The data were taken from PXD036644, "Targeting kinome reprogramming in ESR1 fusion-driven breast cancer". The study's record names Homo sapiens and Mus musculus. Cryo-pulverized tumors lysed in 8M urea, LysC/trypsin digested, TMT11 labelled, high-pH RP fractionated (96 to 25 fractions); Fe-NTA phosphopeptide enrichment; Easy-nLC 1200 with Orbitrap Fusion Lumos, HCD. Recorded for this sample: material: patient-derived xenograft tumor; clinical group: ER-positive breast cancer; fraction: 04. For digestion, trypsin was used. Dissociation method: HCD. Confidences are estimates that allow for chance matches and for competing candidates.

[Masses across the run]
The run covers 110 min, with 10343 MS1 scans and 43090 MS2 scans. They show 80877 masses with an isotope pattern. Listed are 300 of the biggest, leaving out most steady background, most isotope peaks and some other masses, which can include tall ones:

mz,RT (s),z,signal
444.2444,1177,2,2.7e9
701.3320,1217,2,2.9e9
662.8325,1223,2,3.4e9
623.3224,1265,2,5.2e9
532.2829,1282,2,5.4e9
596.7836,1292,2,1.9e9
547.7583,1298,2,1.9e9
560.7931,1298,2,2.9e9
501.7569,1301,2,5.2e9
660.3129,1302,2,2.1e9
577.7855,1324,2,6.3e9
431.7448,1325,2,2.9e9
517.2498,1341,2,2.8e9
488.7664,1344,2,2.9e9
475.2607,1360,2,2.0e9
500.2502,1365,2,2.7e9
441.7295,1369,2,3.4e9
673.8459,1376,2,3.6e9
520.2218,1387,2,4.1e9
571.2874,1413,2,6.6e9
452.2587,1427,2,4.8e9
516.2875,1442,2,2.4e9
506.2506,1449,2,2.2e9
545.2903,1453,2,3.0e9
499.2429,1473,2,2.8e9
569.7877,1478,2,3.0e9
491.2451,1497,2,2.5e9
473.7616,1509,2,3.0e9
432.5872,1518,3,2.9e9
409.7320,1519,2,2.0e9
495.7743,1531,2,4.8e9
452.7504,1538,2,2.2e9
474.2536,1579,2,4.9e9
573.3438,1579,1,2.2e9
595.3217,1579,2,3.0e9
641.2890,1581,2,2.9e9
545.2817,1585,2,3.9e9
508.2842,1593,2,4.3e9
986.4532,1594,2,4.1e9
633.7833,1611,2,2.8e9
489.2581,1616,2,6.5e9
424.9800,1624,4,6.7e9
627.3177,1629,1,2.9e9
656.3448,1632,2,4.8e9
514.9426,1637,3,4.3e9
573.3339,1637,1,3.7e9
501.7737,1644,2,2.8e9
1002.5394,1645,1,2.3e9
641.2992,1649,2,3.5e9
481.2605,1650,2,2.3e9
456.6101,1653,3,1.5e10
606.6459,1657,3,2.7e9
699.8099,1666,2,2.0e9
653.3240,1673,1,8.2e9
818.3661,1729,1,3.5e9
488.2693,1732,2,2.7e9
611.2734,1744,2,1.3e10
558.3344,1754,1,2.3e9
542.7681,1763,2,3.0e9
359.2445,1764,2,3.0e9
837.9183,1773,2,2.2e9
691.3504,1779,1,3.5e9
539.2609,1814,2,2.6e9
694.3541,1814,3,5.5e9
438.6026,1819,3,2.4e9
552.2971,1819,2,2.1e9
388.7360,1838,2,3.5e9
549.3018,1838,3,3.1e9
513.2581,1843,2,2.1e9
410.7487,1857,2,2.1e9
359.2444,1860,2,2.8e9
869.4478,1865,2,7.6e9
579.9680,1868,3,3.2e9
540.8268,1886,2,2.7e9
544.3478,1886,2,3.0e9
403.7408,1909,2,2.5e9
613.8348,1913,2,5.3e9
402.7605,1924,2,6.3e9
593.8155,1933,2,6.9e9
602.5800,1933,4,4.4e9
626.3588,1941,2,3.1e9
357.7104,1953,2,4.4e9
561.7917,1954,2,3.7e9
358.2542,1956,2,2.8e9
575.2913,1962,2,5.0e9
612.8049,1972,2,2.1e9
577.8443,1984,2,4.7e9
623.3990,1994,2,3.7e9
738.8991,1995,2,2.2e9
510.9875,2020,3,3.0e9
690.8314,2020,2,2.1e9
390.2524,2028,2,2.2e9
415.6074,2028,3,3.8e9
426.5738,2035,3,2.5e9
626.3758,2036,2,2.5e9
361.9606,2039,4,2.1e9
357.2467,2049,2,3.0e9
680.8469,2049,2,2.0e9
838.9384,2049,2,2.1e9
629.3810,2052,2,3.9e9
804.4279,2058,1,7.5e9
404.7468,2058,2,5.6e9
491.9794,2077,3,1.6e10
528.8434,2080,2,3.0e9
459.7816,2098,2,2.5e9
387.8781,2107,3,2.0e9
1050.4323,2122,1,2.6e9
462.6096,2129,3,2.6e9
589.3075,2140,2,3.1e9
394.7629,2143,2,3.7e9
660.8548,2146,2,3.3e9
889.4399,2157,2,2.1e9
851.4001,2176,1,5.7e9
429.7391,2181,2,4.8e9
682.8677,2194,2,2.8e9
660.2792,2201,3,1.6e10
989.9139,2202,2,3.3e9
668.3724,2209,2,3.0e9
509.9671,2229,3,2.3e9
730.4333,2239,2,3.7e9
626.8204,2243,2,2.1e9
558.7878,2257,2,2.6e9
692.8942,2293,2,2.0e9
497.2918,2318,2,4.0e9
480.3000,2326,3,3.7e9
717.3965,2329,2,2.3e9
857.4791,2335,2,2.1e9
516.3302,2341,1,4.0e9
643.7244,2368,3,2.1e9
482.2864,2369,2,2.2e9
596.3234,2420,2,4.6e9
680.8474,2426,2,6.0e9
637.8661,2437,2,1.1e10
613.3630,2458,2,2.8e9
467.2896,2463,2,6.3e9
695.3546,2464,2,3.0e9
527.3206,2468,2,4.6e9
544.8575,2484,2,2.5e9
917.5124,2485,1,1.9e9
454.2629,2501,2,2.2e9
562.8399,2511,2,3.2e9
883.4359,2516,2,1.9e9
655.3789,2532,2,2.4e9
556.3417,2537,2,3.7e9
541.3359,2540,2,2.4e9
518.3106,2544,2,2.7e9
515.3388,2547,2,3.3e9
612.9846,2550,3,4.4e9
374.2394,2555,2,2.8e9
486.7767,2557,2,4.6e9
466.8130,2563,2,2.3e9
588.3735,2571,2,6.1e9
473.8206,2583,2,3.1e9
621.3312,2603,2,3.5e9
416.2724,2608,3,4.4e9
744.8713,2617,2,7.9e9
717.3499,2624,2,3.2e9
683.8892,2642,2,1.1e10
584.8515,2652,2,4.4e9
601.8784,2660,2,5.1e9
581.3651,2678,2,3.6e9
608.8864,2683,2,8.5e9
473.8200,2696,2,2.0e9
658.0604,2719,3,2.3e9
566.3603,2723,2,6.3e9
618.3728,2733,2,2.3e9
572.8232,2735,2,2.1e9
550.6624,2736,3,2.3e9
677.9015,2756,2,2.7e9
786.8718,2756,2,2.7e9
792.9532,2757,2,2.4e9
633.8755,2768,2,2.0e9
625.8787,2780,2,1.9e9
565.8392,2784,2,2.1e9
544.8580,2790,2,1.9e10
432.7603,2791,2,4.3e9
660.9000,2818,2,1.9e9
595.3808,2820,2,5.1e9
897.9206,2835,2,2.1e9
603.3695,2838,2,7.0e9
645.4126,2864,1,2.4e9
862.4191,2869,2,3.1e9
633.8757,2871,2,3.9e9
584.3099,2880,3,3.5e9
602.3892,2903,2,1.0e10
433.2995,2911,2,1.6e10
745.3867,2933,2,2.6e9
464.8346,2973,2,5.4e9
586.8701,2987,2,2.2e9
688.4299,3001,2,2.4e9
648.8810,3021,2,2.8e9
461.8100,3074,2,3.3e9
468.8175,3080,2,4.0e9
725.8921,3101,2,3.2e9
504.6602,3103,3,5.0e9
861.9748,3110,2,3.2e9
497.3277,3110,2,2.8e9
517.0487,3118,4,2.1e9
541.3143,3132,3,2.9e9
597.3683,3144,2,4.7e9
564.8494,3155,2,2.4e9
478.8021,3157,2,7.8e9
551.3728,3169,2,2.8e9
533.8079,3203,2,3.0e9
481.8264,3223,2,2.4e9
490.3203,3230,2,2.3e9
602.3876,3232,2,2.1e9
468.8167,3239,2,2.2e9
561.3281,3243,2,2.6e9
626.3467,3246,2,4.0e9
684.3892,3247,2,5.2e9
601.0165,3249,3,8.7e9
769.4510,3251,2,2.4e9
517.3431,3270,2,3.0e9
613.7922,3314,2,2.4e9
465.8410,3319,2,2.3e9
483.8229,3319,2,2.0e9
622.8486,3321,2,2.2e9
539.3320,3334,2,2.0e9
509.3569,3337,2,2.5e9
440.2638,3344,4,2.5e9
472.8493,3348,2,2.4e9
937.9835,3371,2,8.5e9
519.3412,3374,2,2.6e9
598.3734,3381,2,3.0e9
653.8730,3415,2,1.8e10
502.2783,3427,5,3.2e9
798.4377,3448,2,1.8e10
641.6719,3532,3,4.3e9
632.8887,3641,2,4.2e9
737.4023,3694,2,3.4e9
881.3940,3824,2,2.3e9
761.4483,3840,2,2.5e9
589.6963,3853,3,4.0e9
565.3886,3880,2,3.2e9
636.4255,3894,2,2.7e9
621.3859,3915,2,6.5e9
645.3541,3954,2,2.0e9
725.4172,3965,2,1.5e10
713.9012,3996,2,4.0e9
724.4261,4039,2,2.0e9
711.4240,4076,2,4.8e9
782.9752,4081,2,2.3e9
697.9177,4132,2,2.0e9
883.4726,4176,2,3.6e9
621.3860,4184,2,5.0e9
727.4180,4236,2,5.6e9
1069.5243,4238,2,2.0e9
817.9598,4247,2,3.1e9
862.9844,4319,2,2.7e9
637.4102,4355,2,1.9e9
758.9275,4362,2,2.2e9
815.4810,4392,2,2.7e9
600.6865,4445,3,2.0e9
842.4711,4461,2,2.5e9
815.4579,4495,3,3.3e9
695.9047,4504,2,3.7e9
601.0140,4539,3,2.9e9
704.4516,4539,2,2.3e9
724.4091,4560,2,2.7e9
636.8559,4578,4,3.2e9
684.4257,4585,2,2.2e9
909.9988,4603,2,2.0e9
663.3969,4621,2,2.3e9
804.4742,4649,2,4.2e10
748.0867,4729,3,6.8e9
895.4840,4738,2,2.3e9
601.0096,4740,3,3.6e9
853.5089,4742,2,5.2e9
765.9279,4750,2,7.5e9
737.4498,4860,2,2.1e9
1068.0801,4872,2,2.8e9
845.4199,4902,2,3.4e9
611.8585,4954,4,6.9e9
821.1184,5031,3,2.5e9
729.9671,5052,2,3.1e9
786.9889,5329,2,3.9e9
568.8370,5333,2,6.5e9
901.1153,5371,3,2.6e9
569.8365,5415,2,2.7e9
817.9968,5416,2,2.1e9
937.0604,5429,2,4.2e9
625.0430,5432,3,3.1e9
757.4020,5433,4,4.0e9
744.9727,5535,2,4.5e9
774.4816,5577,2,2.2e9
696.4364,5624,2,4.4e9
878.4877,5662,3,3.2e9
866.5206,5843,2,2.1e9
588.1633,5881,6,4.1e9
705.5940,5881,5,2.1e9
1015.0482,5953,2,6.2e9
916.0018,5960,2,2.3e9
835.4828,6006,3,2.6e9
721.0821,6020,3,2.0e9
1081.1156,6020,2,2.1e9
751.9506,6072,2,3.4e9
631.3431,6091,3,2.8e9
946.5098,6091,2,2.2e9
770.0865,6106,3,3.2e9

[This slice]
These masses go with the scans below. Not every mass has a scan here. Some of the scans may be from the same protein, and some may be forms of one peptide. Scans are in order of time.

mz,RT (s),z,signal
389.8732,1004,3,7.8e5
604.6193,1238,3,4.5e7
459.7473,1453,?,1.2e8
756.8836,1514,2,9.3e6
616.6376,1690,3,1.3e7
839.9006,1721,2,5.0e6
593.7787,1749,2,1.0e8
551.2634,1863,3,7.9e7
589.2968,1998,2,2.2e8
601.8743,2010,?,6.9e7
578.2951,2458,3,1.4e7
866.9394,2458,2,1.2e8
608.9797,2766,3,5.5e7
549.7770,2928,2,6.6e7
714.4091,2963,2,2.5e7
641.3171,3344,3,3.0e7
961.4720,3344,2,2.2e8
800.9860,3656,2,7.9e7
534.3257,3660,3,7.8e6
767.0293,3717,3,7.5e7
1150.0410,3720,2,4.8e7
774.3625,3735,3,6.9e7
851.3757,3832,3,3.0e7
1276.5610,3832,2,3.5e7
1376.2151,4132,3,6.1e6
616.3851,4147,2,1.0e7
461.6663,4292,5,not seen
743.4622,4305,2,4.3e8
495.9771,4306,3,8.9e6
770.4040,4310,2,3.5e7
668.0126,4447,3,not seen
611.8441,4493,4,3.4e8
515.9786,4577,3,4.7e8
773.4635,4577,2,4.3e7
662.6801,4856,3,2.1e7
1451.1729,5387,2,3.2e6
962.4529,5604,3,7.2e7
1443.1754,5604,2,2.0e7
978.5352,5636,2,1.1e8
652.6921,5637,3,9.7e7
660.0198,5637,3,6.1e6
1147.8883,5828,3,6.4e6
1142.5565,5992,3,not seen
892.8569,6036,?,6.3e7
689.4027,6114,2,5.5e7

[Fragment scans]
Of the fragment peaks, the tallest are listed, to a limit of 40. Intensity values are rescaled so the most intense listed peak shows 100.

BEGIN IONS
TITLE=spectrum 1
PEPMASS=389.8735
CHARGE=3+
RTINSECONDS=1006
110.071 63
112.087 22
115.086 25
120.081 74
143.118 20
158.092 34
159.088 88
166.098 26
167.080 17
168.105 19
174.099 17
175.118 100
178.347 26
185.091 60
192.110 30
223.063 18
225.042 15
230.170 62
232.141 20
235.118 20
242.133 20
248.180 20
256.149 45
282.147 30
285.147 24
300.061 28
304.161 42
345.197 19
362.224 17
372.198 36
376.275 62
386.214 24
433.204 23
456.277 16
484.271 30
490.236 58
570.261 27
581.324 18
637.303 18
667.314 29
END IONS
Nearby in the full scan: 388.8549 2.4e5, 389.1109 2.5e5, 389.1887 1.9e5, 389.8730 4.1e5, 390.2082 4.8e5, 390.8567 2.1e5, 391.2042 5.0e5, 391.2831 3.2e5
Ion assignments:
175.118,y1
304.161,y2
433.204,y3
570.261,y4
667.314,y5
345.197,b1
158.092,y1-NH3
484.271,b2-NH3
581.324,b3-NH3
110.071,imm(H)
112.087,imm(R-NH3)
230.170,whole tag
Proposed sequence: [+229.1629]-DRPHEER (secure)

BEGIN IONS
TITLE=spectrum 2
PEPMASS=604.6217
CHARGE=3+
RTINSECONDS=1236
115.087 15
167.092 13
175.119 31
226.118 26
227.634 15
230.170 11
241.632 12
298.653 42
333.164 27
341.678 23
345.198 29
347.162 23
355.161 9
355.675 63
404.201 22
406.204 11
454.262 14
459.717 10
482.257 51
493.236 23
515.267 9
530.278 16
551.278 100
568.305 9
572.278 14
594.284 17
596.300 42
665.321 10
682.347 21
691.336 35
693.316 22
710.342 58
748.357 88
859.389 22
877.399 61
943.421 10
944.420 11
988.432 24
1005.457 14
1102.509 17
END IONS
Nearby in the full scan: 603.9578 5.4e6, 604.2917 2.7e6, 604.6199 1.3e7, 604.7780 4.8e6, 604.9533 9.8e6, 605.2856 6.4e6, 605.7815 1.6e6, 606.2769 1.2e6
Ion assignments:
175.119,y1
406.204,y4
493.236,y5
594.284,y6
691.336,y7
748.357,y8
877.399,y9
1005.457,y10
1102.509,y11
345.198,b1
482.257,b2
241.632,b2(2+)
596.300,b3
298.653,b3(2+)
710.342,b4
355.675,b4(2+)
404.201,b5(2+)
859.389,y9-H2O
988.432,y10-NH3
693.316,b4-NH3
347.162,b4-NH3(2+)
459.717,b6-NH3(2+)
454.262,a2
568.305,a3
682.347,a4
226.118,int PQ
355.161,int PQE
230.170,whole tag
Proposed sequence: [+229.1629]-DHNNPQEGPTSSSGR (secure)

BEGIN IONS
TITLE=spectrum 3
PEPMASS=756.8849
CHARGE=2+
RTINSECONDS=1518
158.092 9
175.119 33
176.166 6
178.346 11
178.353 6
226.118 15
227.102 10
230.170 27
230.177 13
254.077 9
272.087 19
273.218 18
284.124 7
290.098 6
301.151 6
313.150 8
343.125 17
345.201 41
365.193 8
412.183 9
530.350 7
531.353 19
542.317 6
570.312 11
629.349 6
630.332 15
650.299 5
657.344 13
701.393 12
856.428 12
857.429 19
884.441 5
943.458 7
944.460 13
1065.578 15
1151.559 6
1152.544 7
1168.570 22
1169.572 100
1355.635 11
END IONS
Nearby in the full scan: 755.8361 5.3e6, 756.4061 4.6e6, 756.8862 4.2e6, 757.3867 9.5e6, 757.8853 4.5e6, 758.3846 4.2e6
Ion assignments:
175.119,y1
630.332,y6
856.428,y8
943.458,y9
1168.570,y11
345.201,b1
570.312,b3
657.344,b4
158.092,y1-NH3
1151.559,y11-NH3
542.317,a3
629.349,a4
284.124,int PEG
313.150,int PQS
412.183,int PEGQ
230.170,whole tag
Proposed sequence: [+229.1629]-DPQSPEGQAQAR (probable)

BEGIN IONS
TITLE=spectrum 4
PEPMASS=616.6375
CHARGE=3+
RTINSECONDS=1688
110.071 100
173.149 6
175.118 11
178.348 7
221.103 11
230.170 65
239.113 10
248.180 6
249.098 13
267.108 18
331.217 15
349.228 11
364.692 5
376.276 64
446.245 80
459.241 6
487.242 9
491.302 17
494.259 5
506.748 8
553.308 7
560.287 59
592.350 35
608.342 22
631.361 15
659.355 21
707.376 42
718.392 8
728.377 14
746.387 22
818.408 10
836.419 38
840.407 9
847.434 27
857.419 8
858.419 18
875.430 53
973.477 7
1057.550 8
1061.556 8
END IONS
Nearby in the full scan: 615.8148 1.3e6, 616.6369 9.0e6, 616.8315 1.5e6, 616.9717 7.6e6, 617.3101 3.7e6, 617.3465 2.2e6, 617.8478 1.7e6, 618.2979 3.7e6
Ion assignments:
376.276,y1
491.302,y2
592.350,y3
707.376,y4
836.419,y5
973.477,y6
487.242,y6(2+)
331.217,b1
446.245,b2
560.287,b3
659.355,b4
746.387,b5
875.430,b6
506.748,b7(2+)
818.408,y5-H2O
728.377,b5-H2O
857.419,b6-H2O
631.361,a4
718.392,a5
847.434,a6
239.113,int EH-CO
249.098,int EH-H2O
267.108,int EH
110.071,imm(H)
230.170,whole tag
Proposed sequence: [+229.1629]-TN[+0.9840]NVSEHEDTDK[+229.1629] (probable)

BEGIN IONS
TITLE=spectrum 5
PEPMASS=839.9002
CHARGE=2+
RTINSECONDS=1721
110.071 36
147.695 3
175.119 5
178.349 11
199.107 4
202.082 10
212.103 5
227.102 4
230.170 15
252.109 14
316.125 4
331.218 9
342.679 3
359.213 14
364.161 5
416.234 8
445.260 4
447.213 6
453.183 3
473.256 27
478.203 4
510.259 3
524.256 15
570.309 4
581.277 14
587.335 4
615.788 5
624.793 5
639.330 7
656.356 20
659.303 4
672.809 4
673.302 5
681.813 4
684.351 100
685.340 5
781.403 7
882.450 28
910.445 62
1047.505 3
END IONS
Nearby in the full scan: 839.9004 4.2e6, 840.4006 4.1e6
Ion assignments:
359.213,b1
416.234,b2
473.256,b3
570.309,b4
684.351,b5
781.403,b6
910.445,b7
1047.505,b8
524.256,b8(2+)
581.277,b9(2+)
624.793,b10(2+)
681.813,b11(2+)
615.788,b10-H2O(2+)
672.809,b11-H2O(2+)
673.302,b11-NH3(2+)
331.218,a1
445.260,a3
656.356,a5
882.450,a7
199.107,int PE-CO
202.082,int NS
212.103,int PN
227.102,int PE
252.109,int HN
316.125,int NSN
364.161,int PEH
453.183,int HNSN
478.203,int NPEH
110.071,imm(H)
230.170,whole tag
Proposed sequence: [+229.1629]-EGGPNPEHNSNLAN (secure)

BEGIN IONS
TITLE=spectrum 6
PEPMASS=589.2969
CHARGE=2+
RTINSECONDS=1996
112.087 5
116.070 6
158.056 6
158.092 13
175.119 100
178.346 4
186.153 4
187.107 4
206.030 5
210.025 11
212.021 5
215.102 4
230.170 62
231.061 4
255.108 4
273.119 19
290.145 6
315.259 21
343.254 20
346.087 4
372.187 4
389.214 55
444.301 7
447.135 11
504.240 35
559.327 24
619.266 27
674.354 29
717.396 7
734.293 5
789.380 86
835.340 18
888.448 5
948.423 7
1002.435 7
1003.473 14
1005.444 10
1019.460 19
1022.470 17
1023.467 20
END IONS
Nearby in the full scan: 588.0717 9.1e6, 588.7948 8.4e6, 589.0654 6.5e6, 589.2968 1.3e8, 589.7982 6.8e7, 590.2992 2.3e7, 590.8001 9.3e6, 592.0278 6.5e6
Ion assignments:
175.119,y1
290.145,y2
389.214,y3
504.240,y4
619.266,y5
734.293,y6
835.340,y7
343.254,b1
444.301,b2
559.327,b3
674.354,b4
789.380,b5
888.448,b6
1003.473,b7
158.092,y1-NH3
273.119,y2-NH3
372.187,y3-NH3
315.259,a1
187.107,int DV-CO
215.102,int DV
231.061,int DD
346.087,int DDD
447.135,int TDDD
112.087,imm(R-NH3)
230.170,whole tag
Proposed sequence: [+229.1629]-ITDDDVDR (secure)

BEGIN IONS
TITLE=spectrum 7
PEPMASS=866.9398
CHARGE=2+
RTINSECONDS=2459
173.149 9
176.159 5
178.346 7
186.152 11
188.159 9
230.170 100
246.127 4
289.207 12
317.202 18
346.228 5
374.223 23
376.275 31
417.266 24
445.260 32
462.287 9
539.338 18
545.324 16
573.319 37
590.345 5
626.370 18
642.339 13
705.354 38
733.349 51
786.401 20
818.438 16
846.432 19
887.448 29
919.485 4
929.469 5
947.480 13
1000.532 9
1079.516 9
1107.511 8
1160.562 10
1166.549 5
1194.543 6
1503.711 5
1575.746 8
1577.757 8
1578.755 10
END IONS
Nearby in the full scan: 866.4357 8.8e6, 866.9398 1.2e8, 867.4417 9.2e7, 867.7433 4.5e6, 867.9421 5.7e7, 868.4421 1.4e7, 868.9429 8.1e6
Ion assignments:
376.275,y1
539.338,y2
626.370,y3
786.401,y4
887.448,y5
1000.532,y6
1160.562,y7
317.202,b1
374.223,b2
445.260,b3
573.319,b4
733.349,b5
846.432,b6
947.480,b7
1107.511,b8
1194.543,b9
929.469,b7-H2O
289.207,a1
346.228,a2
417.266,a3
545.324,a4
705.354,a5
818.438,a6
919.485,a7
1079.516,a8
1166.549,a9
230.170,whole tag
Proposed sequence: [+229.1629]-SGAQC[+57.0215]ITC[+57.0215]SYK[+229.1629] (secure)

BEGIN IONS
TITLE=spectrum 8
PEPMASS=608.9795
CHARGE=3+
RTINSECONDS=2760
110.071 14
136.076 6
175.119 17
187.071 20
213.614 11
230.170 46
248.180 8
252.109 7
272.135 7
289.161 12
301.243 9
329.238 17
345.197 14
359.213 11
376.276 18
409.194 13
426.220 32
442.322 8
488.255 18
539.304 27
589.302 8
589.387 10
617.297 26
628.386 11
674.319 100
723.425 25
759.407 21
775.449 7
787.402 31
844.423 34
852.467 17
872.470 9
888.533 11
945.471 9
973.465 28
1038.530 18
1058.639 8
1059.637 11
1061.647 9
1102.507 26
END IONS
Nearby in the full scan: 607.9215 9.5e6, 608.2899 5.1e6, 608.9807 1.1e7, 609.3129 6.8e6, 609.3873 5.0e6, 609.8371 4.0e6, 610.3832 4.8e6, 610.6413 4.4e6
Ion assignments:
175.119,y1
289.161,y2
426.220,y3
213.614,y3(2+)
539.304,y4
723.425,y6
852.467,y7
1038.530,y9
359.213,b1
488.255,b2
617.297,b3
674.319,b4
787.402,b5
844.423,b6
973.465,b7
1102.507,b8
272.135,y2-NH3
409.194,y3-NH3
589.302,a3
759.407,a5
945.471,a7
187.071,int EG
252.109,int HN
110.071,imm(H)
230.170,whole tag
Proposed sequence: [+229.1629]-EEEGIGEELAIHNR (secure)

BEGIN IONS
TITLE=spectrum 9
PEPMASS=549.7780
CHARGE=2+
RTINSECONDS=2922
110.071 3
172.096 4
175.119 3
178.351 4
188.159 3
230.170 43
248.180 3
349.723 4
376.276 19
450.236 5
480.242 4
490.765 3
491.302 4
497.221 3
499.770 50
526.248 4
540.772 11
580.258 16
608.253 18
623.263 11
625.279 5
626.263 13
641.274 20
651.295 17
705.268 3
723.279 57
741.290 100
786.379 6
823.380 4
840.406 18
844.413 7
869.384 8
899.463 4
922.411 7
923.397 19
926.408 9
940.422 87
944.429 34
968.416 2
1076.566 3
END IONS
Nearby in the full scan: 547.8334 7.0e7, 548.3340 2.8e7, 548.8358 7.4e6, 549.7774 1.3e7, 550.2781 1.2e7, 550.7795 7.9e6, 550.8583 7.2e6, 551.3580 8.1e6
Ion assignments: no assignments
Proposed sequence: unidentified

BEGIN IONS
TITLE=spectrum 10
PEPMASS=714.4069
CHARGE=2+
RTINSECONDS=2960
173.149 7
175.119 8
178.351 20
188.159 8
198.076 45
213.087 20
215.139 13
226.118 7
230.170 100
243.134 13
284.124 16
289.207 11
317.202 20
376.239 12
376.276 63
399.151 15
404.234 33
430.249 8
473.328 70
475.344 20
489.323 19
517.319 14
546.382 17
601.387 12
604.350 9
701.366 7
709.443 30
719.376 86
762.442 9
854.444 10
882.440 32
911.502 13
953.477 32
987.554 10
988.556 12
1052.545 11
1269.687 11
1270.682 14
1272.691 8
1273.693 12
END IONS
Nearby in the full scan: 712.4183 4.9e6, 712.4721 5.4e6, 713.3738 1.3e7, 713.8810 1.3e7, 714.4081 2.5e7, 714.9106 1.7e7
Ion assignments:
376.276,y1
475.344,y2
546.382,y3
709.443,y4
911.502,y6
317.202,b1
404.234,b2
517.319,b3
604.350,b4
719.376,b5
882.440,b6
953.477,b7
1052.545,b8
701.366,b5-H2O
289.207,a1
376.239,a2
489.323,a3
854.444,a6
230.170,whole tag
Proposed sequence: [+229.1629]-SSISDYAVK[+229.1629] (secure)

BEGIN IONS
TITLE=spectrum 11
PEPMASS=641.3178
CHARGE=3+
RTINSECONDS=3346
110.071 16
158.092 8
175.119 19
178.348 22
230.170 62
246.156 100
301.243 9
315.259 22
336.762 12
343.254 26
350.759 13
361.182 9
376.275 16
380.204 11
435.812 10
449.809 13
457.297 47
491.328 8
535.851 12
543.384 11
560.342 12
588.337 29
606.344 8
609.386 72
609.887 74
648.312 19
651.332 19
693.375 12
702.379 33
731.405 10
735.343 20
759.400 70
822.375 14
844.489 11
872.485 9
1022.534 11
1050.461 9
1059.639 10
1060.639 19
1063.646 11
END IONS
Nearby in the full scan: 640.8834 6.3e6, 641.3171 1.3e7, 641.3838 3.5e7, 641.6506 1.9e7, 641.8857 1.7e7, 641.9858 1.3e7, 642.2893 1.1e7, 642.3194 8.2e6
Ion assignments:
175.119,y1
246.156,y2
361.182,y3
648.312,y6
735.343,y7
822.375,y8
1050.461,y10
343.254,b1
457.297,b2
588.337,b3
702.379,b4
759.400,b5
872.485,b6
158.092,y1-NH3
315.259,a1
560.342,a3
731.405,a5
844.489,a6
230.170,whole tag
Proposed sequence: [+229.1629]-INMNGINNSSGMVDAR (secure)
Likely interfering peptide: [+229.1629]-GTFASLSELHC[+57.0215]DK[+229.1629] (3+), giving y1 376.275, b4 606.344, y3 651.332, b5 693.375, b8 1022.534

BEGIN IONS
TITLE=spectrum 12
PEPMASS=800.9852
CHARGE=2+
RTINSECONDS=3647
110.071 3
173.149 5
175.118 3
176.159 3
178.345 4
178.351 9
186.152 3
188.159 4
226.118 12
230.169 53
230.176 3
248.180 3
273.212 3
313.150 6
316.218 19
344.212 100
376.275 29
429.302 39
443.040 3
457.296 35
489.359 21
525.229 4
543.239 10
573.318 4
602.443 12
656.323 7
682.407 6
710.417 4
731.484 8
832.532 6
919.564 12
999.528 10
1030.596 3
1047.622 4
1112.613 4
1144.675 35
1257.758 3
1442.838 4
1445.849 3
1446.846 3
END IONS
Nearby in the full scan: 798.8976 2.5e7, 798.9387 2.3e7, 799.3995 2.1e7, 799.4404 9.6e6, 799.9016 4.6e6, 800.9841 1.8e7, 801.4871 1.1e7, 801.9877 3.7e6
Ion assignments:
376.275,y1
489.359,y2
602.443,y3
731.484,y4
832.532,y5
919.564,y6
1047.622,y7
1144.675,y8
1257.758,y9
344.212,b1
457.296,b2
682.407,b4
999.528,b7
1112.613,b8
1030.596,y7-NH3
316.218,a1
429.302,a2
226.118,int PQ
313.150,int PQS
543.239,int PQSTE
656.323,int PQSTEI
230.169,whole tag
Proposed sequence: [+229.1629]-NIPQSTEILK[+229.1629] (secure)

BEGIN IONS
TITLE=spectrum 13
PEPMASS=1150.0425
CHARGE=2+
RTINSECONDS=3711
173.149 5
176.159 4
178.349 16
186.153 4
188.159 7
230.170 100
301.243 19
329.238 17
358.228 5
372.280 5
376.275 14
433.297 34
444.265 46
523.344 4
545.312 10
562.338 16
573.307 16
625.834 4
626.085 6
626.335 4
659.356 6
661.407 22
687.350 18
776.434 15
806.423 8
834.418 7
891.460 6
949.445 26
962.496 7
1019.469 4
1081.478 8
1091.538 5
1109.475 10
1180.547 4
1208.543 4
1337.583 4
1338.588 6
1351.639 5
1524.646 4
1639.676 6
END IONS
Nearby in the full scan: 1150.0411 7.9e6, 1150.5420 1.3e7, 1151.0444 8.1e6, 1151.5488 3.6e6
Ion assignments:
376.275,y1
433.297,y2
562.338,y3
661.407,y4
776.434,y5
891.460,y6
962.496,y7
1091.538,y8
329.238,b1
444.265,b2
573.307,b3
687.350,b4
834.418,b5
949.445,b6
1109.475,b7
1208.543,b8
1337.583,b9
301.243,a1
545.312,a3
659.356,a4
806.423,a5
1081.478,a7
1180.547,a8
230.170,whole tag
1338.588,b9 13C
Proposed sequence: [+229.1629]-VDENFDC[+57.0215]VEADDVEGK[+229.1629] (secure)

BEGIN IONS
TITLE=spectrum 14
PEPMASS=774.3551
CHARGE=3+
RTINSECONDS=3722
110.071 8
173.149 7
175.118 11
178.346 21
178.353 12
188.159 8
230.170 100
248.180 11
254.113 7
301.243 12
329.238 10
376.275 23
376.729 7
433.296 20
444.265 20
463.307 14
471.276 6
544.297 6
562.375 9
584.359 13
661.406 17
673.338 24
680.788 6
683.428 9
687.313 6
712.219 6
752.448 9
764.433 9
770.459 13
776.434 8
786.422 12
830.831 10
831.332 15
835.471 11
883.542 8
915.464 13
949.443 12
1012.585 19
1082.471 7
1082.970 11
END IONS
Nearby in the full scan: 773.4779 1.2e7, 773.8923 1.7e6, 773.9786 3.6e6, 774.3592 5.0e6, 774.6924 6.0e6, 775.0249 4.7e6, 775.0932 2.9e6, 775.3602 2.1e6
Ion assignments:
376.275,y1
433.296,y2
661.406,y4
776.434,y5
329.238,b1
444.265,b2
949.443,b6
301.243,a1
230.170,whole tag
Proposed sequence: [+229.1629]-VDENFDC[+57.0215]VEADDVEGK[+229.1629], carrying a sodium ion in place of a proton (+21.982 Da) at an undetermined site (uncertain)

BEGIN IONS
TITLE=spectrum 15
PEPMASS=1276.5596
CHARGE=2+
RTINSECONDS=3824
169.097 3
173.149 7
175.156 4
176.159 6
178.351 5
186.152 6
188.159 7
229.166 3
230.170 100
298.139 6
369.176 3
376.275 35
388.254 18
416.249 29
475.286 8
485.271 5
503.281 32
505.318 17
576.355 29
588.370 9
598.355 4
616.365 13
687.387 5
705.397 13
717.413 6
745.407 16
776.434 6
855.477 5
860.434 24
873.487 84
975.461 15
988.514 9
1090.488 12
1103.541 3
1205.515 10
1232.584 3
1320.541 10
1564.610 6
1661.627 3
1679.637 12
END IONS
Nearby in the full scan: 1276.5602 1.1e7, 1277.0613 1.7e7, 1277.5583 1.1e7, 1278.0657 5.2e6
Ion assignments:
376.275,y1
505.318,y2
576.355,y3
705.397,y4
776.434,y5
873.487,y6
988.514,y7
1103.541,y8
1232.584,y9
416.249,b1
503.281,b2
616.365,b3
745.407,b4
860.434,b5
975.461,b6
1090.488,b7
1205.515,b8
1320.541,b9
1564.610,b11
1679.637,b12
687.387,y4-H2O
855.477,y6-H2O
485.271,b2-H2O
598.355,b3-H2O
1661.627,b12-H2O
388.254,a1
475.286,a2
588.370,a3
717.413,a4
169.097,int PA
298.139,int PAE
369.176,int PAEA
230.170,whole tag
Proposed sequence: [+229.1629]-WSLEDDDDDEDDPAEAEK[+229.1629] (secure)

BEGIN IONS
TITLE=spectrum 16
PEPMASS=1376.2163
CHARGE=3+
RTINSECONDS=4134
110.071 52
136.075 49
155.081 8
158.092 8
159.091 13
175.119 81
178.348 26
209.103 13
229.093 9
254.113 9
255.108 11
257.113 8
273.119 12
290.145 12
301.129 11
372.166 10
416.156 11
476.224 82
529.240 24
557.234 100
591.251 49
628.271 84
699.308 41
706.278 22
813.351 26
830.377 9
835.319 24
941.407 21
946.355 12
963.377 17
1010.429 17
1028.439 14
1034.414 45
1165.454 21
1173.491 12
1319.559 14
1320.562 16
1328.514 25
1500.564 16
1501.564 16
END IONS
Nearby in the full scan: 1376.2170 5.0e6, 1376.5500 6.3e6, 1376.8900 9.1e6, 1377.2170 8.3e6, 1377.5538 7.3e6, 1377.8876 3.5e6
Ion assignments:
175.119,y1
290.145,y2
476.224,y3
591.251,y4
706.278,y5
835.319,y6
963.377,y7
1034.414,y8
1165.454,y9
1328.514,y10
1500.564,y12
257.113,b2
557.234,b4
628.271,b5
699.308,b6
813.351,b7
941.407,b8
1028.439,b9
1319.559,b11
158.092,y1-NH3
273.119,y2-NH3
946.355,y7-NH3
1010.429,b9-H2O
1173.491,b10-H2O
529.240,a4
155.081,int GP
209.103,int HA
229.093,int GNG
301.129,int YH
372.166,int YHA
416.156,int DYH
110.071,imm(H)
136.075,imm(Y)
159.091,imm(W)
1320.562,b11 13C
1501.564,y12 13C
Proposed sequence: [+42.0106]-VDYHAANQSYQYGPSSAGNGAGGGGSMGDYMAQEDDWDR (secure)

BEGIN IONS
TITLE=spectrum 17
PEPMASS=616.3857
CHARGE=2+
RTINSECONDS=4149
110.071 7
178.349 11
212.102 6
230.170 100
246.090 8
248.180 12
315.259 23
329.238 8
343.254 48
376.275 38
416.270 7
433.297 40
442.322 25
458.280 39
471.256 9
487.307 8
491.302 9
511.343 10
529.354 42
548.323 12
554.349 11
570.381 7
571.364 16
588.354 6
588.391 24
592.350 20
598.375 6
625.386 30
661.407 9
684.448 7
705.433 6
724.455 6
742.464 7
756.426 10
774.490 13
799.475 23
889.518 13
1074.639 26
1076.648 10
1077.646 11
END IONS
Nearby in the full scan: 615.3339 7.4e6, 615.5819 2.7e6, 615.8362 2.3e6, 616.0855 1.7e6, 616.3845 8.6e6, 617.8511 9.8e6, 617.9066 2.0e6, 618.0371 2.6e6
Ion assignments:
376.275,y1
433.297,y2
548.323,y3
661.407,y4
774.490,y5
889.518,y6
343.254,b1
458.280,b2
571.364,b3
684.448,b4
799.475,b5
416.270,y2-NH3
315.259,a1
230.170,whole tag
Proposed sequence: [+229.1629]-IDLIDGK[+229.1629] (secure)

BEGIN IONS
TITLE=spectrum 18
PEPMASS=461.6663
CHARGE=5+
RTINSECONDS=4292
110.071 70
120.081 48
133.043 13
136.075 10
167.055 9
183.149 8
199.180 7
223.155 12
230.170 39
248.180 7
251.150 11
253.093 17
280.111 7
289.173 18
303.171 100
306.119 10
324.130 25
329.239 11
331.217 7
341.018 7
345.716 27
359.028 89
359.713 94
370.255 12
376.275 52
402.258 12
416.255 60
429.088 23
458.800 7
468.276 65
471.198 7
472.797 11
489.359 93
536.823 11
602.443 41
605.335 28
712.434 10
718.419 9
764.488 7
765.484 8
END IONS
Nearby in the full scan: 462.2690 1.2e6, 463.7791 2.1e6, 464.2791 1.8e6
Ion assignments:
376.275,y1
489.359,y2
602.443,y3
370.255,y4(2+)
331.217,b1
468.276,b2
605.335,b3
303.171,b3(2+)
718.419,b4
359.713,b4(2+)
416.255,b5(2+)
472.797,b6(2+)
536.823,b7(2+)
223.155,int HL-CO
251.150,int HL
253.093,int DH
324.130,int ADH
471.198,int FADH
110.071,imm(H)
120.081,imm(F)
133.043,imm(C(cam))
230.170,whole tag
Proposed sequence: [+229.1629]-THHLLIQC[+57.0215]FADHILK[+229.1629] (secure)

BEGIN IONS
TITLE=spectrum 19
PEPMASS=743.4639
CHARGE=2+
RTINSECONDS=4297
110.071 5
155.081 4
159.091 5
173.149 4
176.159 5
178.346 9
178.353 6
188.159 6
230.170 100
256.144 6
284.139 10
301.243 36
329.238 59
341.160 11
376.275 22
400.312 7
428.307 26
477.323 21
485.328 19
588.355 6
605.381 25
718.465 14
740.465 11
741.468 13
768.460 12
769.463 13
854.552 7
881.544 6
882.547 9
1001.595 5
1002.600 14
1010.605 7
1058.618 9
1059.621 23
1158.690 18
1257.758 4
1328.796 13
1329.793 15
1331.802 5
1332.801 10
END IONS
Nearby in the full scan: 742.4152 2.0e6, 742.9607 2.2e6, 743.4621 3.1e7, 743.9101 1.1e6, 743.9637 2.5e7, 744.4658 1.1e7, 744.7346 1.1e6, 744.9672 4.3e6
Ion assignments:
376.275,y1
477.323,y2
605.381,y3
718.465,y4
1001.595,y6
1058.618,y7
329.238,b1
428.307,b2
485.328,b3
768.460,b5
881.544,b6
588.355,y3-NH3
301.243,a1
400.312,a2
740.465,a5
155.081,int GP
256.144,int PW-CO
284.139,int PW
341.160,int GPW
159.091,imm(W)
230.170,whole tag
Proposed sequence: [+229.1629]-VVGPWIQTK[+229.1629] (secure)

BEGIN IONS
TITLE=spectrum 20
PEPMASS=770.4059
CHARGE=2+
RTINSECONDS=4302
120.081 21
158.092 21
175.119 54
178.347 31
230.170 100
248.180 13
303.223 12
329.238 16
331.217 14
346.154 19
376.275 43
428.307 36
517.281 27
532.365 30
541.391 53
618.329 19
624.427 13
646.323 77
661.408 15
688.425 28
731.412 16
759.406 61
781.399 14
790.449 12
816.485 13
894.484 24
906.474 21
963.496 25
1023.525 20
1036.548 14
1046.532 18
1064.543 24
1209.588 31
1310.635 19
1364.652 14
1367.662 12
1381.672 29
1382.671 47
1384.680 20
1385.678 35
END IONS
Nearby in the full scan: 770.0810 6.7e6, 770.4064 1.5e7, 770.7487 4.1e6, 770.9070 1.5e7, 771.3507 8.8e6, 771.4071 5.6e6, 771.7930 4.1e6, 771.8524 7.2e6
Ion assignments:
175.119,y1
781.399,y7
894.484,y8
1023.525,y9
1209.588,y11
331.217,b1
517.281,b3
646.323,b4
759.406,b5
906.474,b6
963.496,b7
1064.543,b8
158.092,y1-NH3
346.154,y3-NH3
1046.532,b8-H2O
303.223,a1
618.329,a4
731.412,a5
1036.548,a8
120.081,imm(F)
230.170,whole tag
Proposed sequence: [+229.1629]-TGEEIFGTIGMR (secure)

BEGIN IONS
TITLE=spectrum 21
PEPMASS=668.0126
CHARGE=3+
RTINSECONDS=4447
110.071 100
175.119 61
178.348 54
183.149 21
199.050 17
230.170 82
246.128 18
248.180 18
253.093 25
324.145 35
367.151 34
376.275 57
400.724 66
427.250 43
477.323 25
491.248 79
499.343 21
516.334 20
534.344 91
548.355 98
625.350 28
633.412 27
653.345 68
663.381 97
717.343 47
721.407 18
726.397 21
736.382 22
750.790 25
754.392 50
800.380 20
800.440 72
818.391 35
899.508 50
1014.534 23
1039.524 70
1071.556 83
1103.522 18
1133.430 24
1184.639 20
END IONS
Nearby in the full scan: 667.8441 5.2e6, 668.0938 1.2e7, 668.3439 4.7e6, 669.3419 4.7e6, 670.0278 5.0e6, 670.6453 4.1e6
Ion assignments:
175.119,y1
548.355,y4
663.381,y5
800.440,y6
400.724,y6(2+)
899.508,y7
1014.534,y8
1071.556,y9
1184.639,y10
491.248,b3
717.343,b5
818.391,b6
1103.522,b9
427.250,b3-CH4SO
653.345,b5-CH4SO
754.392,b6-CH4SO
800.380,b6-H2O
1039.524,b9-CH4SO
253.093,int HD
110.071,imm(H)
230.170,whole tag
Proposed sequence: [+229.1629]-M[+15.9949]GGPETLGDVHDFLLR (secure)

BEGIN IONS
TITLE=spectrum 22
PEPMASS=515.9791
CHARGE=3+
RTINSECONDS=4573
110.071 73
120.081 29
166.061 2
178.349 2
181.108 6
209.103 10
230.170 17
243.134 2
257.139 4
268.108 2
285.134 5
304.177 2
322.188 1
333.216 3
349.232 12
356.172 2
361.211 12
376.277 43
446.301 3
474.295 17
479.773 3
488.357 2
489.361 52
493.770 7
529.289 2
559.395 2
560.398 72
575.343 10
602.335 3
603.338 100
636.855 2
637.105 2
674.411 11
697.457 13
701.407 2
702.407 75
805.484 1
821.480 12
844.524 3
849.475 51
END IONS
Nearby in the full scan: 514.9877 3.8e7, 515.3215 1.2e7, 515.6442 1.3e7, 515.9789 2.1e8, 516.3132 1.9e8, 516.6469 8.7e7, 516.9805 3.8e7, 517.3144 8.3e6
Ion assignments:
376.277,y1
489.361,y2
560.398,y3
697.457,y4
349.232,y4(2+)
844.524,y5
361.211,b1
474.295,b2
603.338,b3
702.407,b4
849.475,b5
493.770,b6(2+)
529.289,b7(2+)
333.216,a1
446.301,a2
575.343,a3
674.411,a4
821.480,a5
181.108,int HA-CO
209.103,int HA
243.134,int LE
257.139,int FH-CO
285.134,int FH
322.188,int HAI
356.172,int FHA
110.071,imm(H)
120.081,imm(F)
230.170,whole tag
Proposed sequence: [+229.1629]-MLEVFHAIK[+229.1629] (secure)

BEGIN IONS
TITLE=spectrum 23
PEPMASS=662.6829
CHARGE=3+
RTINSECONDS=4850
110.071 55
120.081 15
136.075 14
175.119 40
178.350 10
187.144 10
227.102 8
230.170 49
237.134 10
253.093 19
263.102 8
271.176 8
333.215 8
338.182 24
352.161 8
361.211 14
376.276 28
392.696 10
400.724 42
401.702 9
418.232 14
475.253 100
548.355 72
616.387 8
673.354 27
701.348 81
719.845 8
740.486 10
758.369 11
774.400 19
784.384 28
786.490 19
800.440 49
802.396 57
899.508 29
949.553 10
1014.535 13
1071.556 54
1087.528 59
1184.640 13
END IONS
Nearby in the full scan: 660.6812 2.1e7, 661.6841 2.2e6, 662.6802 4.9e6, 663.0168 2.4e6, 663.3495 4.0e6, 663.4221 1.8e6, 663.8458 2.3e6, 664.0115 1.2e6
Relative to scan 21, the neutral mass is about 15.99 Da lighter. Shared peaks include scan 21's y1, y4, y6, y6(2+), y7, y8, y9 and y10. Shifted by that mass: scan 21's b3 to 475.253, b5 to 701.348, b6 to 802.396, b9 to 1087.528.
Ion assignments:
175.119,y1
548.355,y4
800.440,y6
400.724,y6(2+)
899.508,y7
1014.535,y8
1071.556,y9
1184.640,y10
361.211,b1
418.232,b2
475.253,b3
701.348,b5
802.396,b6
1087.528,b9
719.845,b12(2+)
271.176,y2-NH3
784.384,b6-H2O
333.215,a1
673.354,a5
774.400,a6
227.102,int PE
237.134,int VH
253.093,int HD
263.102,int DF
352.161,int DVH
110.071,imm(H)
120.081,imm(F)
230.170,whole tag
Proposed sequence: [+229.1629]-MGGPETLGDVHDFLLR (secure)

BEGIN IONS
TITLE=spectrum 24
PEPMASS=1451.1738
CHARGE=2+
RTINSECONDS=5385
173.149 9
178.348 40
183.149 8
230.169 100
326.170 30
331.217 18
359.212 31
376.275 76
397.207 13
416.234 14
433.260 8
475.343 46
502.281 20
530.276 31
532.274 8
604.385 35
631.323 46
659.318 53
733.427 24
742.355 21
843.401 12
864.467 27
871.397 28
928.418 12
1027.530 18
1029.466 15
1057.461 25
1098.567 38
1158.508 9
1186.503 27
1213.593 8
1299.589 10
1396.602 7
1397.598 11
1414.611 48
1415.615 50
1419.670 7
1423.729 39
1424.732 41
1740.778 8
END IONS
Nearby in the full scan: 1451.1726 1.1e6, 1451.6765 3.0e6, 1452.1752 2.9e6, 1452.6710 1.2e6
Ion assignments:
376.275,y1
475.343,y2
604.385,y3
733.427,y4
864.467,y5
1027.530,y6
1098.567,y7
1213.593,y8
1423.729,y10
359.212,b1
416.234,b2
530.276,b3
659.318,b4
742.355,b5-CH4SO
871.397,b6-CH4SO
928.418,b7-CH4SO
1057.461,b8-CH4SO
1186.503,b9-CH4SO
1299.589,b10-CH4SO
1414.611,b11-CH4SO
331.217,a1
502.281,a3
631.323,a4
326.170,int LDP
397.207,int PLDA
230.169,whole tag
1415.615,b11-CH4SO 13C
1424.732,y10 13C
Proposed sequence: [+229.1629]-EGNEM[+15.9949]EGEELDPLDAYMEEVK[+229.1629] (secure)

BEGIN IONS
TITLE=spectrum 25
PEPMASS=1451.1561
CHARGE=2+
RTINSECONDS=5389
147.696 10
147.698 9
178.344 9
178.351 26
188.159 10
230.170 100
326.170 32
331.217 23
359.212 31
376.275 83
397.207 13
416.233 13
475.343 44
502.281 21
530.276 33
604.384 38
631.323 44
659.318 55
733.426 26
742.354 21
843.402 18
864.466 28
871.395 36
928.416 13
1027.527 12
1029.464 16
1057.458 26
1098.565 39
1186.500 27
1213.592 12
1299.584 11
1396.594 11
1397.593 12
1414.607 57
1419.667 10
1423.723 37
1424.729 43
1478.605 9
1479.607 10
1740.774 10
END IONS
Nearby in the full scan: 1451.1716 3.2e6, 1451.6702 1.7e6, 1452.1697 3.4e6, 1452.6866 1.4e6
The same precursor as scan 24 and at about the same time. Recurring here: scan 24's y2, y3, y4, y5, y6, y7, y8 and y10.
Ion assignments:
376.275,y1
475.343,y2
604.384,y3
733.426,y4
864.466,y5
1027.527,y6
1098.565,y7
1213.592,y8
1423.723,y10
359.212,b1
416.233,b2
530.276,b3
659.318,b4
1478.605,b11
742.354,b5-CH4SO
871.395,b6-CH4SO
928.416,b7-CH4SO
1057.458,b8-CH4SO
1186.500,b9-CH4SO
1299.584,b10-CH4SO
1414.607,b11-CH4SO
331.217,a1
502.281,a3
631.323,a4
326.170,int LDP
397.207,int PLDA
230.170,whole tag
1424.729,y10 13C
1479.607,b11 13C
Proposed sequence: [+229.1629]-EGNEM[+15.9949]EGEELDPLDAYMEEVK[+229.1629] (probable)

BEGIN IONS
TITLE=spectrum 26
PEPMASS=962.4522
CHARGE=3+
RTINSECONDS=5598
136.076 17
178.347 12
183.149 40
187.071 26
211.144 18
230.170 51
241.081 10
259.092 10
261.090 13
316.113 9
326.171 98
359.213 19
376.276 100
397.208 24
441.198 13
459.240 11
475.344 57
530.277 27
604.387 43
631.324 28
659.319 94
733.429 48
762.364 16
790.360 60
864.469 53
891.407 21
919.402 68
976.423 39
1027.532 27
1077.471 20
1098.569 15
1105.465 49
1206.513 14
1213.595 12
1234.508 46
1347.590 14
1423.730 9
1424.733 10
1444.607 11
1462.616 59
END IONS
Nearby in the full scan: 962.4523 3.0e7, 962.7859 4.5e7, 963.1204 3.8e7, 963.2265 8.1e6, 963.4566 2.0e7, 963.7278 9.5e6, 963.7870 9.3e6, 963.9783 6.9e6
Against scan 25, this peptide measures about 15.96 Da lighter. The peaks in common include that scan's y2, y3, y4, y5, y6, y7, y8 and y10. Moved by the same mass: scan 25's b11 to 1462.616.
Ion assignments:
376.276,y1
475.344,y2
604.387,y3
733.429,y4
864.469,y5
1027.532,y6
1098.569,y7
1213.595,y8
1423.730,y10
359.213,b1
530.277,b3
659.319,b4
790.360,b5
919.402,b6
976.423,b7
1105.465,b8
1234.508,b9
1347.590,b10
1462.616,b11
1444.607,b11-H2O
631.324,a4
762.364,a5
891.407,a6
1077.471,a8
1206.513,a9
183.149,int PL-CO
187.071,int EG
211.144,int PL
241.081,int EE-H2O
259.092,int EE
261.090,int EM
316.113,int EGE
326.171,int LDP
397.208,int PLDA
441.198,int DPLD
136.076,imm(Y)
230.170,whole tag
1424.733,y10 13C
Proposed sequence: [+229.1629]-EGNEMEGEELDPLDAYMEEVK[+229.1629] (secure)

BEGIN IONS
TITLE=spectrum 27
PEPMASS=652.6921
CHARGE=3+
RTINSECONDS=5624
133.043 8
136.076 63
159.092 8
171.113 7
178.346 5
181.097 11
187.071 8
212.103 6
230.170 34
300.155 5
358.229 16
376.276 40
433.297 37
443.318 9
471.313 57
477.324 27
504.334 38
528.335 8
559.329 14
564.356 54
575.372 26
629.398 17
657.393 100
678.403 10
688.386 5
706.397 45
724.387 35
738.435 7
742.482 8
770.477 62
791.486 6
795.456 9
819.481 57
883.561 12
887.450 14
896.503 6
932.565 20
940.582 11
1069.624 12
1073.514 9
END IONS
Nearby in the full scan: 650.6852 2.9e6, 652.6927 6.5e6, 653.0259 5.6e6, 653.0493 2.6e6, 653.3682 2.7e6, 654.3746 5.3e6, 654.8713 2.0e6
Ion assignments:
376.276,y1
477.324,y2
564.356,y3
724.387,y4
887.450,y5
1073.514,y7
358.229,b2
471.313,b3
657.393,b4
770.477,b5
883.561,b6
940.582,b7
1069.624,b8
443.318,a3
629.398,a4
742.482,a5
171.113,int LG
187.071,int GE
300.155,int LGE
133.043,imm(C(cam))
136.076,imm(Y)
159.092,imm(W)
230.170,whole tag
Proposed sequence: [+229.1629]-GALWILGEYC[+57.0215]STK[+229.1629] (secure)

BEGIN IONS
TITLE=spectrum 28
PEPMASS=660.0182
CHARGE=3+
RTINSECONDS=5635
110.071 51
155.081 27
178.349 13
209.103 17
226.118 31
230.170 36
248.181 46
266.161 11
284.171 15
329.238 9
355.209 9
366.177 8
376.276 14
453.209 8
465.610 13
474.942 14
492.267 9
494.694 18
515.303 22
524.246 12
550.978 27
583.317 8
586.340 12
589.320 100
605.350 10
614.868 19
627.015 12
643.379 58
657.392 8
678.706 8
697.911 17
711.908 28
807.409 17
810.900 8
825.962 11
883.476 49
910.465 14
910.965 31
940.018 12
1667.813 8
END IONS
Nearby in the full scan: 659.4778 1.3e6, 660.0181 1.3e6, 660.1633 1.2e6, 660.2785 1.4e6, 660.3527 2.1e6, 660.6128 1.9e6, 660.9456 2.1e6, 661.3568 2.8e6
Ion assignments:
376.276,y1
657.392,b4
230.170,whole tag
Proposed sequence: [+229.1629]-GALWILGEYC[+57.0215]STK[+229.1629] with a sodium ion in place of a proton (+21.982 Da) (unlocalised) (outside chance)

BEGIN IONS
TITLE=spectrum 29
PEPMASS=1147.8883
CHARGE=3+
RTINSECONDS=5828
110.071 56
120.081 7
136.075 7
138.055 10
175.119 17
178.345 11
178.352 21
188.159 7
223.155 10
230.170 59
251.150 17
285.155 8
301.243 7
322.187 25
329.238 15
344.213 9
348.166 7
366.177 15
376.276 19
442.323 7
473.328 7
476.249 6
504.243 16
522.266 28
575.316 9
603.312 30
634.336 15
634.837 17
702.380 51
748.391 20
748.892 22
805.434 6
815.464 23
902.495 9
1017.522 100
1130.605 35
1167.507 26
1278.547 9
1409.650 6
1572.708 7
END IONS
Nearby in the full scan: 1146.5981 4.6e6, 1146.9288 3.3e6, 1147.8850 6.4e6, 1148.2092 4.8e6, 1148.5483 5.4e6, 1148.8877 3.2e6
Ion assignments:
175.119,y1
322.187,y2
522.266,y4
1167.507,y10
344.213,b1
504.243,b2
603.312,b3
702.380,b4
815.464,b5
902.495,b6
1017.522,b7
1130.605,b8
634.336,b9(2+)
748.391,b11(2+)
1278.547,y11-NH3
476.249,a2
575.316,a3
223.155,int IH-CO
251.150,int IH
366.177,int DIH
110.071,imm(H)
120.081,imm(F)
136.075,imm(Y)
230.170,whole tag
634.837,b9(2+) 13C
748.892,b11(2+) 13C
Proposed sequence: [+229.1629]-NC[+57.0215]VVLSDIHIDIM[+15.9949]DYIQPATC[+57.0215]TDAEFR (probable)

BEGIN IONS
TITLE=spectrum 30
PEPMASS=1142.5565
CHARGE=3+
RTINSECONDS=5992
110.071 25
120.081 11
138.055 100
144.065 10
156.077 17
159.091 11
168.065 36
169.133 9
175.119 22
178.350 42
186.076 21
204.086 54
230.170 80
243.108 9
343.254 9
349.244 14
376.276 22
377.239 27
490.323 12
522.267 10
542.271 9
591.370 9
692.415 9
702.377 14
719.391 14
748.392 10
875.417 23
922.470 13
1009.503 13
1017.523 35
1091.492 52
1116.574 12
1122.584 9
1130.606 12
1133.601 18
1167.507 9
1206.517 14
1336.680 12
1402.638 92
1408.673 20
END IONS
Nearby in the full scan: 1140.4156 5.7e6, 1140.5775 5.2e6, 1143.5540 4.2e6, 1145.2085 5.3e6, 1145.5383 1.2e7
Against scan 29, the neutral mass is about 16.00 Da lighter. Shared peaks include scan 29's b4, b7, b8, b11(2+), y1, y4 and y10.
Ion assignments:
175.119,y1
522.267,y4
1167.507,y10
702.377,b4
1017.523,b7
1130.606,b8
748.392,b11(2+)
1009.503,b15(2+)
110.071,imm(H)
120.081,imm(F)
230.170,whole tag
Proposed sequence: [+229.1629]-NC[+57.0215]VVLSDIHIDIMDYIQPATC[+57.0215]TDAEFR (probable)

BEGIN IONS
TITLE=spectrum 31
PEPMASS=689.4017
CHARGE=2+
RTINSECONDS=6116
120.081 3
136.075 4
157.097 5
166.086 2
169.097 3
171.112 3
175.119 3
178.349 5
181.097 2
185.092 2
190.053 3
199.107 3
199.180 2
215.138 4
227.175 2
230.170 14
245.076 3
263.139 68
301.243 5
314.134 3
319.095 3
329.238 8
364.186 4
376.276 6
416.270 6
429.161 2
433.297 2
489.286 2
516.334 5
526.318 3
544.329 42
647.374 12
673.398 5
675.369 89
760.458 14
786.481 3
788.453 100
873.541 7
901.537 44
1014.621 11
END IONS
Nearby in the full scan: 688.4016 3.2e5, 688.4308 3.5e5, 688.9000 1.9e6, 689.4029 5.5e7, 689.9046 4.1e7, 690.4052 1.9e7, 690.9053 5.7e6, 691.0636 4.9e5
Ion assignments:
166.086,y1
263.139,y2
364.186,y3
329.238,b1
416.270,b2
544.329,b3
675.369,b4
788.453,b5
901.537,b6
1014.621,b7
526.318,b3-H2O
301.243,a1
516.334,a3
647.374,a4
760.458,a5
873.541,a6
171.112,int TP-CO
181.097,int TP-H2O
199.107,int TP
199.180,int LI-CO
215.138,int LT
227.175,int LI
120.081,imm(F)
230.170,whole tag
Proposed sequence: [+229.1629]-VSQMLILTPF (secure)

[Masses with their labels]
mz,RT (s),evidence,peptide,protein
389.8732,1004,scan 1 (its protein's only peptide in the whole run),[+229.1629]-DRPHEER,CBFB (or a close relative) (rests on one peptide)
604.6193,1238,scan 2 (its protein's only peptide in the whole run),[+229.1629]-DHNNPQEGPTSSSGR,RNASEL (rests on one peptide)
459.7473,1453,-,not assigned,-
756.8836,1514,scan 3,[+229.1629]-DPQSPEGQAQAR,PALM3
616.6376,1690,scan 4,[+229.1629]-TN[+0.9840]NVSEHEDTDK[+229.1629],COPB1
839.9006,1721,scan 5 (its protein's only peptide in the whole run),[+229.1629]-EGGPNPEHNSNLAN,TACO1 (rests on one peptide)
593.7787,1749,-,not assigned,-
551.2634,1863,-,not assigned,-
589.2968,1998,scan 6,[+229.1629]-ITDDDVDR,COPB1
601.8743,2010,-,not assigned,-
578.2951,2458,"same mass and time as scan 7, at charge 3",[+229.1629]-SGAQC[+57.0215]ITC[+57.0215]SYK[+229.1629],SSRP1
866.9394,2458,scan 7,[+229.1629]-SGAQC[+57.0215]ITC[+57.0215]SYK[+229.1629],SSRP1
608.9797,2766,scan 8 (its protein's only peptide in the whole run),[+229.1629]-EEEGIGEELAIHNR,Cfdp1 (rests on one peptide)
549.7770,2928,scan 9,not assigned,-
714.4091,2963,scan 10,[+229.1629]-SSISDYAVK[+229.1629],PRMT1
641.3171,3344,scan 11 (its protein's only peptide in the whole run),[+229.1629]-INMNGINNSSGMVDAR,UBE2V2 (rests on one peptide)
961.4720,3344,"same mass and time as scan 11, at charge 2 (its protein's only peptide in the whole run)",[+229.1629]-INMNGINNSSGMVDAR,UBE2V2 (rests on one peptide)
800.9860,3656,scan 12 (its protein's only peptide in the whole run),[+229.1629]-NIPQSTEILK[+229.1629],PSMG1 (rests on one peptide)
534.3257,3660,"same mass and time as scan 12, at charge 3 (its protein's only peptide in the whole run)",[+229.1629]-NIPQSTEILK[+229.1629],PSMG1 (rests on one peptide)
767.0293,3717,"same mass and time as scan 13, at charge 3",[+229.1629]-VDENFDC[+57.0215]VEADDVEGK[+229.1629],HAT1
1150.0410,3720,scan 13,[+229.1629]-VDENFDC[+57.0215]VEADDVEGK[+229.1629],HAT1
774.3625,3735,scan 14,[+229.1629]-VDENFDC[+57.0215]VEADDVEGK[+229.1629] + a sodium ion in place of a proton (+21.982 Da) (site open) (only a guess),"HAT1, if the peptide is right"
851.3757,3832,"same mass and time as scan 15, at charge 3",[+229.1629]-WSLEDDDDDEDDPAEAEK[+229.1629],DDX46
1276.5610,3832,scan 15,[+229.1629]-WSLEDDDDDEDDPAEAEK[+229.1629],DDX46
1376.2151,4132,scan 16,[+42.0106]-VDYHAANQSYQYGPSSAGNGAGGGGSMGDYMAQEDDWDR,ACTN4
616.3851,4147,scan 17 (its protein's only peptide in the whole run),[+229.1629]-IDLIDGK[+229.1629],KMT5A (rests on one peptide)
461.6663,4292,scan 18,[+229.1629]-THHLLIQC[+57.0215]FADHILK[+229.1629],FECH
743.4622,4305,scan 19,[+229.1629]-VVGPWIQTK[+229.1629],ACTN4
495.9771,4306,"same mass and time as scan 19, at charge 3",[+229.1629]-VVGPWIQTK[+229.1629],ACTN4
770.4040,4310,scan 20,[+229.1629]-TGEEIFGTIGMR,PRMT1
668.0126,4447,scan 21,[+229.1629]-M[+15.9949]GGPETLGDVHDFLLR,FECH
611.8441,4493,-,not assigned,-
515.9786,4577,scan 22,[+229.1629]-MLEVFHAIK[+229.1629],COPB1
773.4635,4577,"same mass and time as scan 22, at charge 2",[+229.1629]-MLEVFHAIK[+229.1629],COPB1
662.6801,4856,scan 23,[+229.1629]-MGGPETLGDVHDFLLR,FECH
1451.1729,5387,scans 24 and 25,[+229.1629]-EGNEM[+15.9949]EGEELDPLDAYMEEVK[+229.1629],DDX46
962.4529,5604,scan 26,[+229.1629]-EGNEMEGEELDPLDAYMEEVK[+229.1629],DDX46
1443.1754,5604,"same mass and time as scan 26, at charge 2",[+229.1629]-EGNEMEGEELDPLDAYMEEVK[+229.1629],DDX46
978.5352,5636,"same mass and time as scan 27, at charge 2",[+229.1629]-GALWILGEYC[+57.0215]STK[+229.1629],COPB1
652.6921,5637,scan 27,[+229.1629]-GALWILGEYC[+57.0215]STK[+229.1629],COPB1
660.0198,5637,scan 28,"[+229.1629]-GALWILGEYC[+57.0215]STK[+229.1629] plus a sodium ion in place of a proton (+21.982 Da), site not determined (only a guess)","COPB1, if the peptide is right"
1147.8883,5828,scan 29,[+229.1629]-NC[+57.0215]VVLSDIHIDIM[+15.9949]DYIQPATC[+57.0215]TDAEFR,COPB1
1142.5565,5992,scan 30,[+229.1629]-NC[+57.0215]VVLSDIHIDIMDYIQPATC[+57.0215]TDAEFR,COPB1
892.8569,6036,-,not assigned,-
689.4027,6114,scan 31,[+229.1629]-VSQMLILTPF,HAT1

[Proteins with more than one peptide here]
- Scans 4, 6, 22, 27, 29 and 30: 5 peptides of Coatomer subunit beta (COPB1, P53618, Homo sapiens). These scans cover residues 367-378, 442-450, 457-469, 605-612 and 815-841 of its 953 residues. Scan 28 may belong here too.
- Scans 10 and 20: 2 peptides of Protein arginine N-methyltransferase 1 (PRMT1, Q99873, Homo sapiens). These scans cover residues 120-128 and 327-338 of its 371 residues.
- Scans 13 and 31: 2 peptides of Histone acetyltransferase type B catalytic subunit (HAT1, O14929, Homo sapiens). These scans cover residues 95-110 and 238-247 of its 419 residues. Scan 14 may belong here too.
- Scans 15, 24, 25 and 26: 2 peptides of Probable ATP-dependent RNA helicase DDX46 (DDX46, Q7L014, Homo sapiens). These scans cover residues 198-236 of its 1031 residues.
- Scans 16 and 19: 2 peptides of Alpha-actinin-4 (ACTN4, O43707, Homo sapiens). These scans cover residues 2-40 and 660-668 of its 911 residues.
- Scans 18, 21 and 23: 2 peptides of Ferrochelatase, mitochondrial (FECH, P22830, Homo sapiens). These scans cover residues 76-91 and 229-243 of its 423 residues.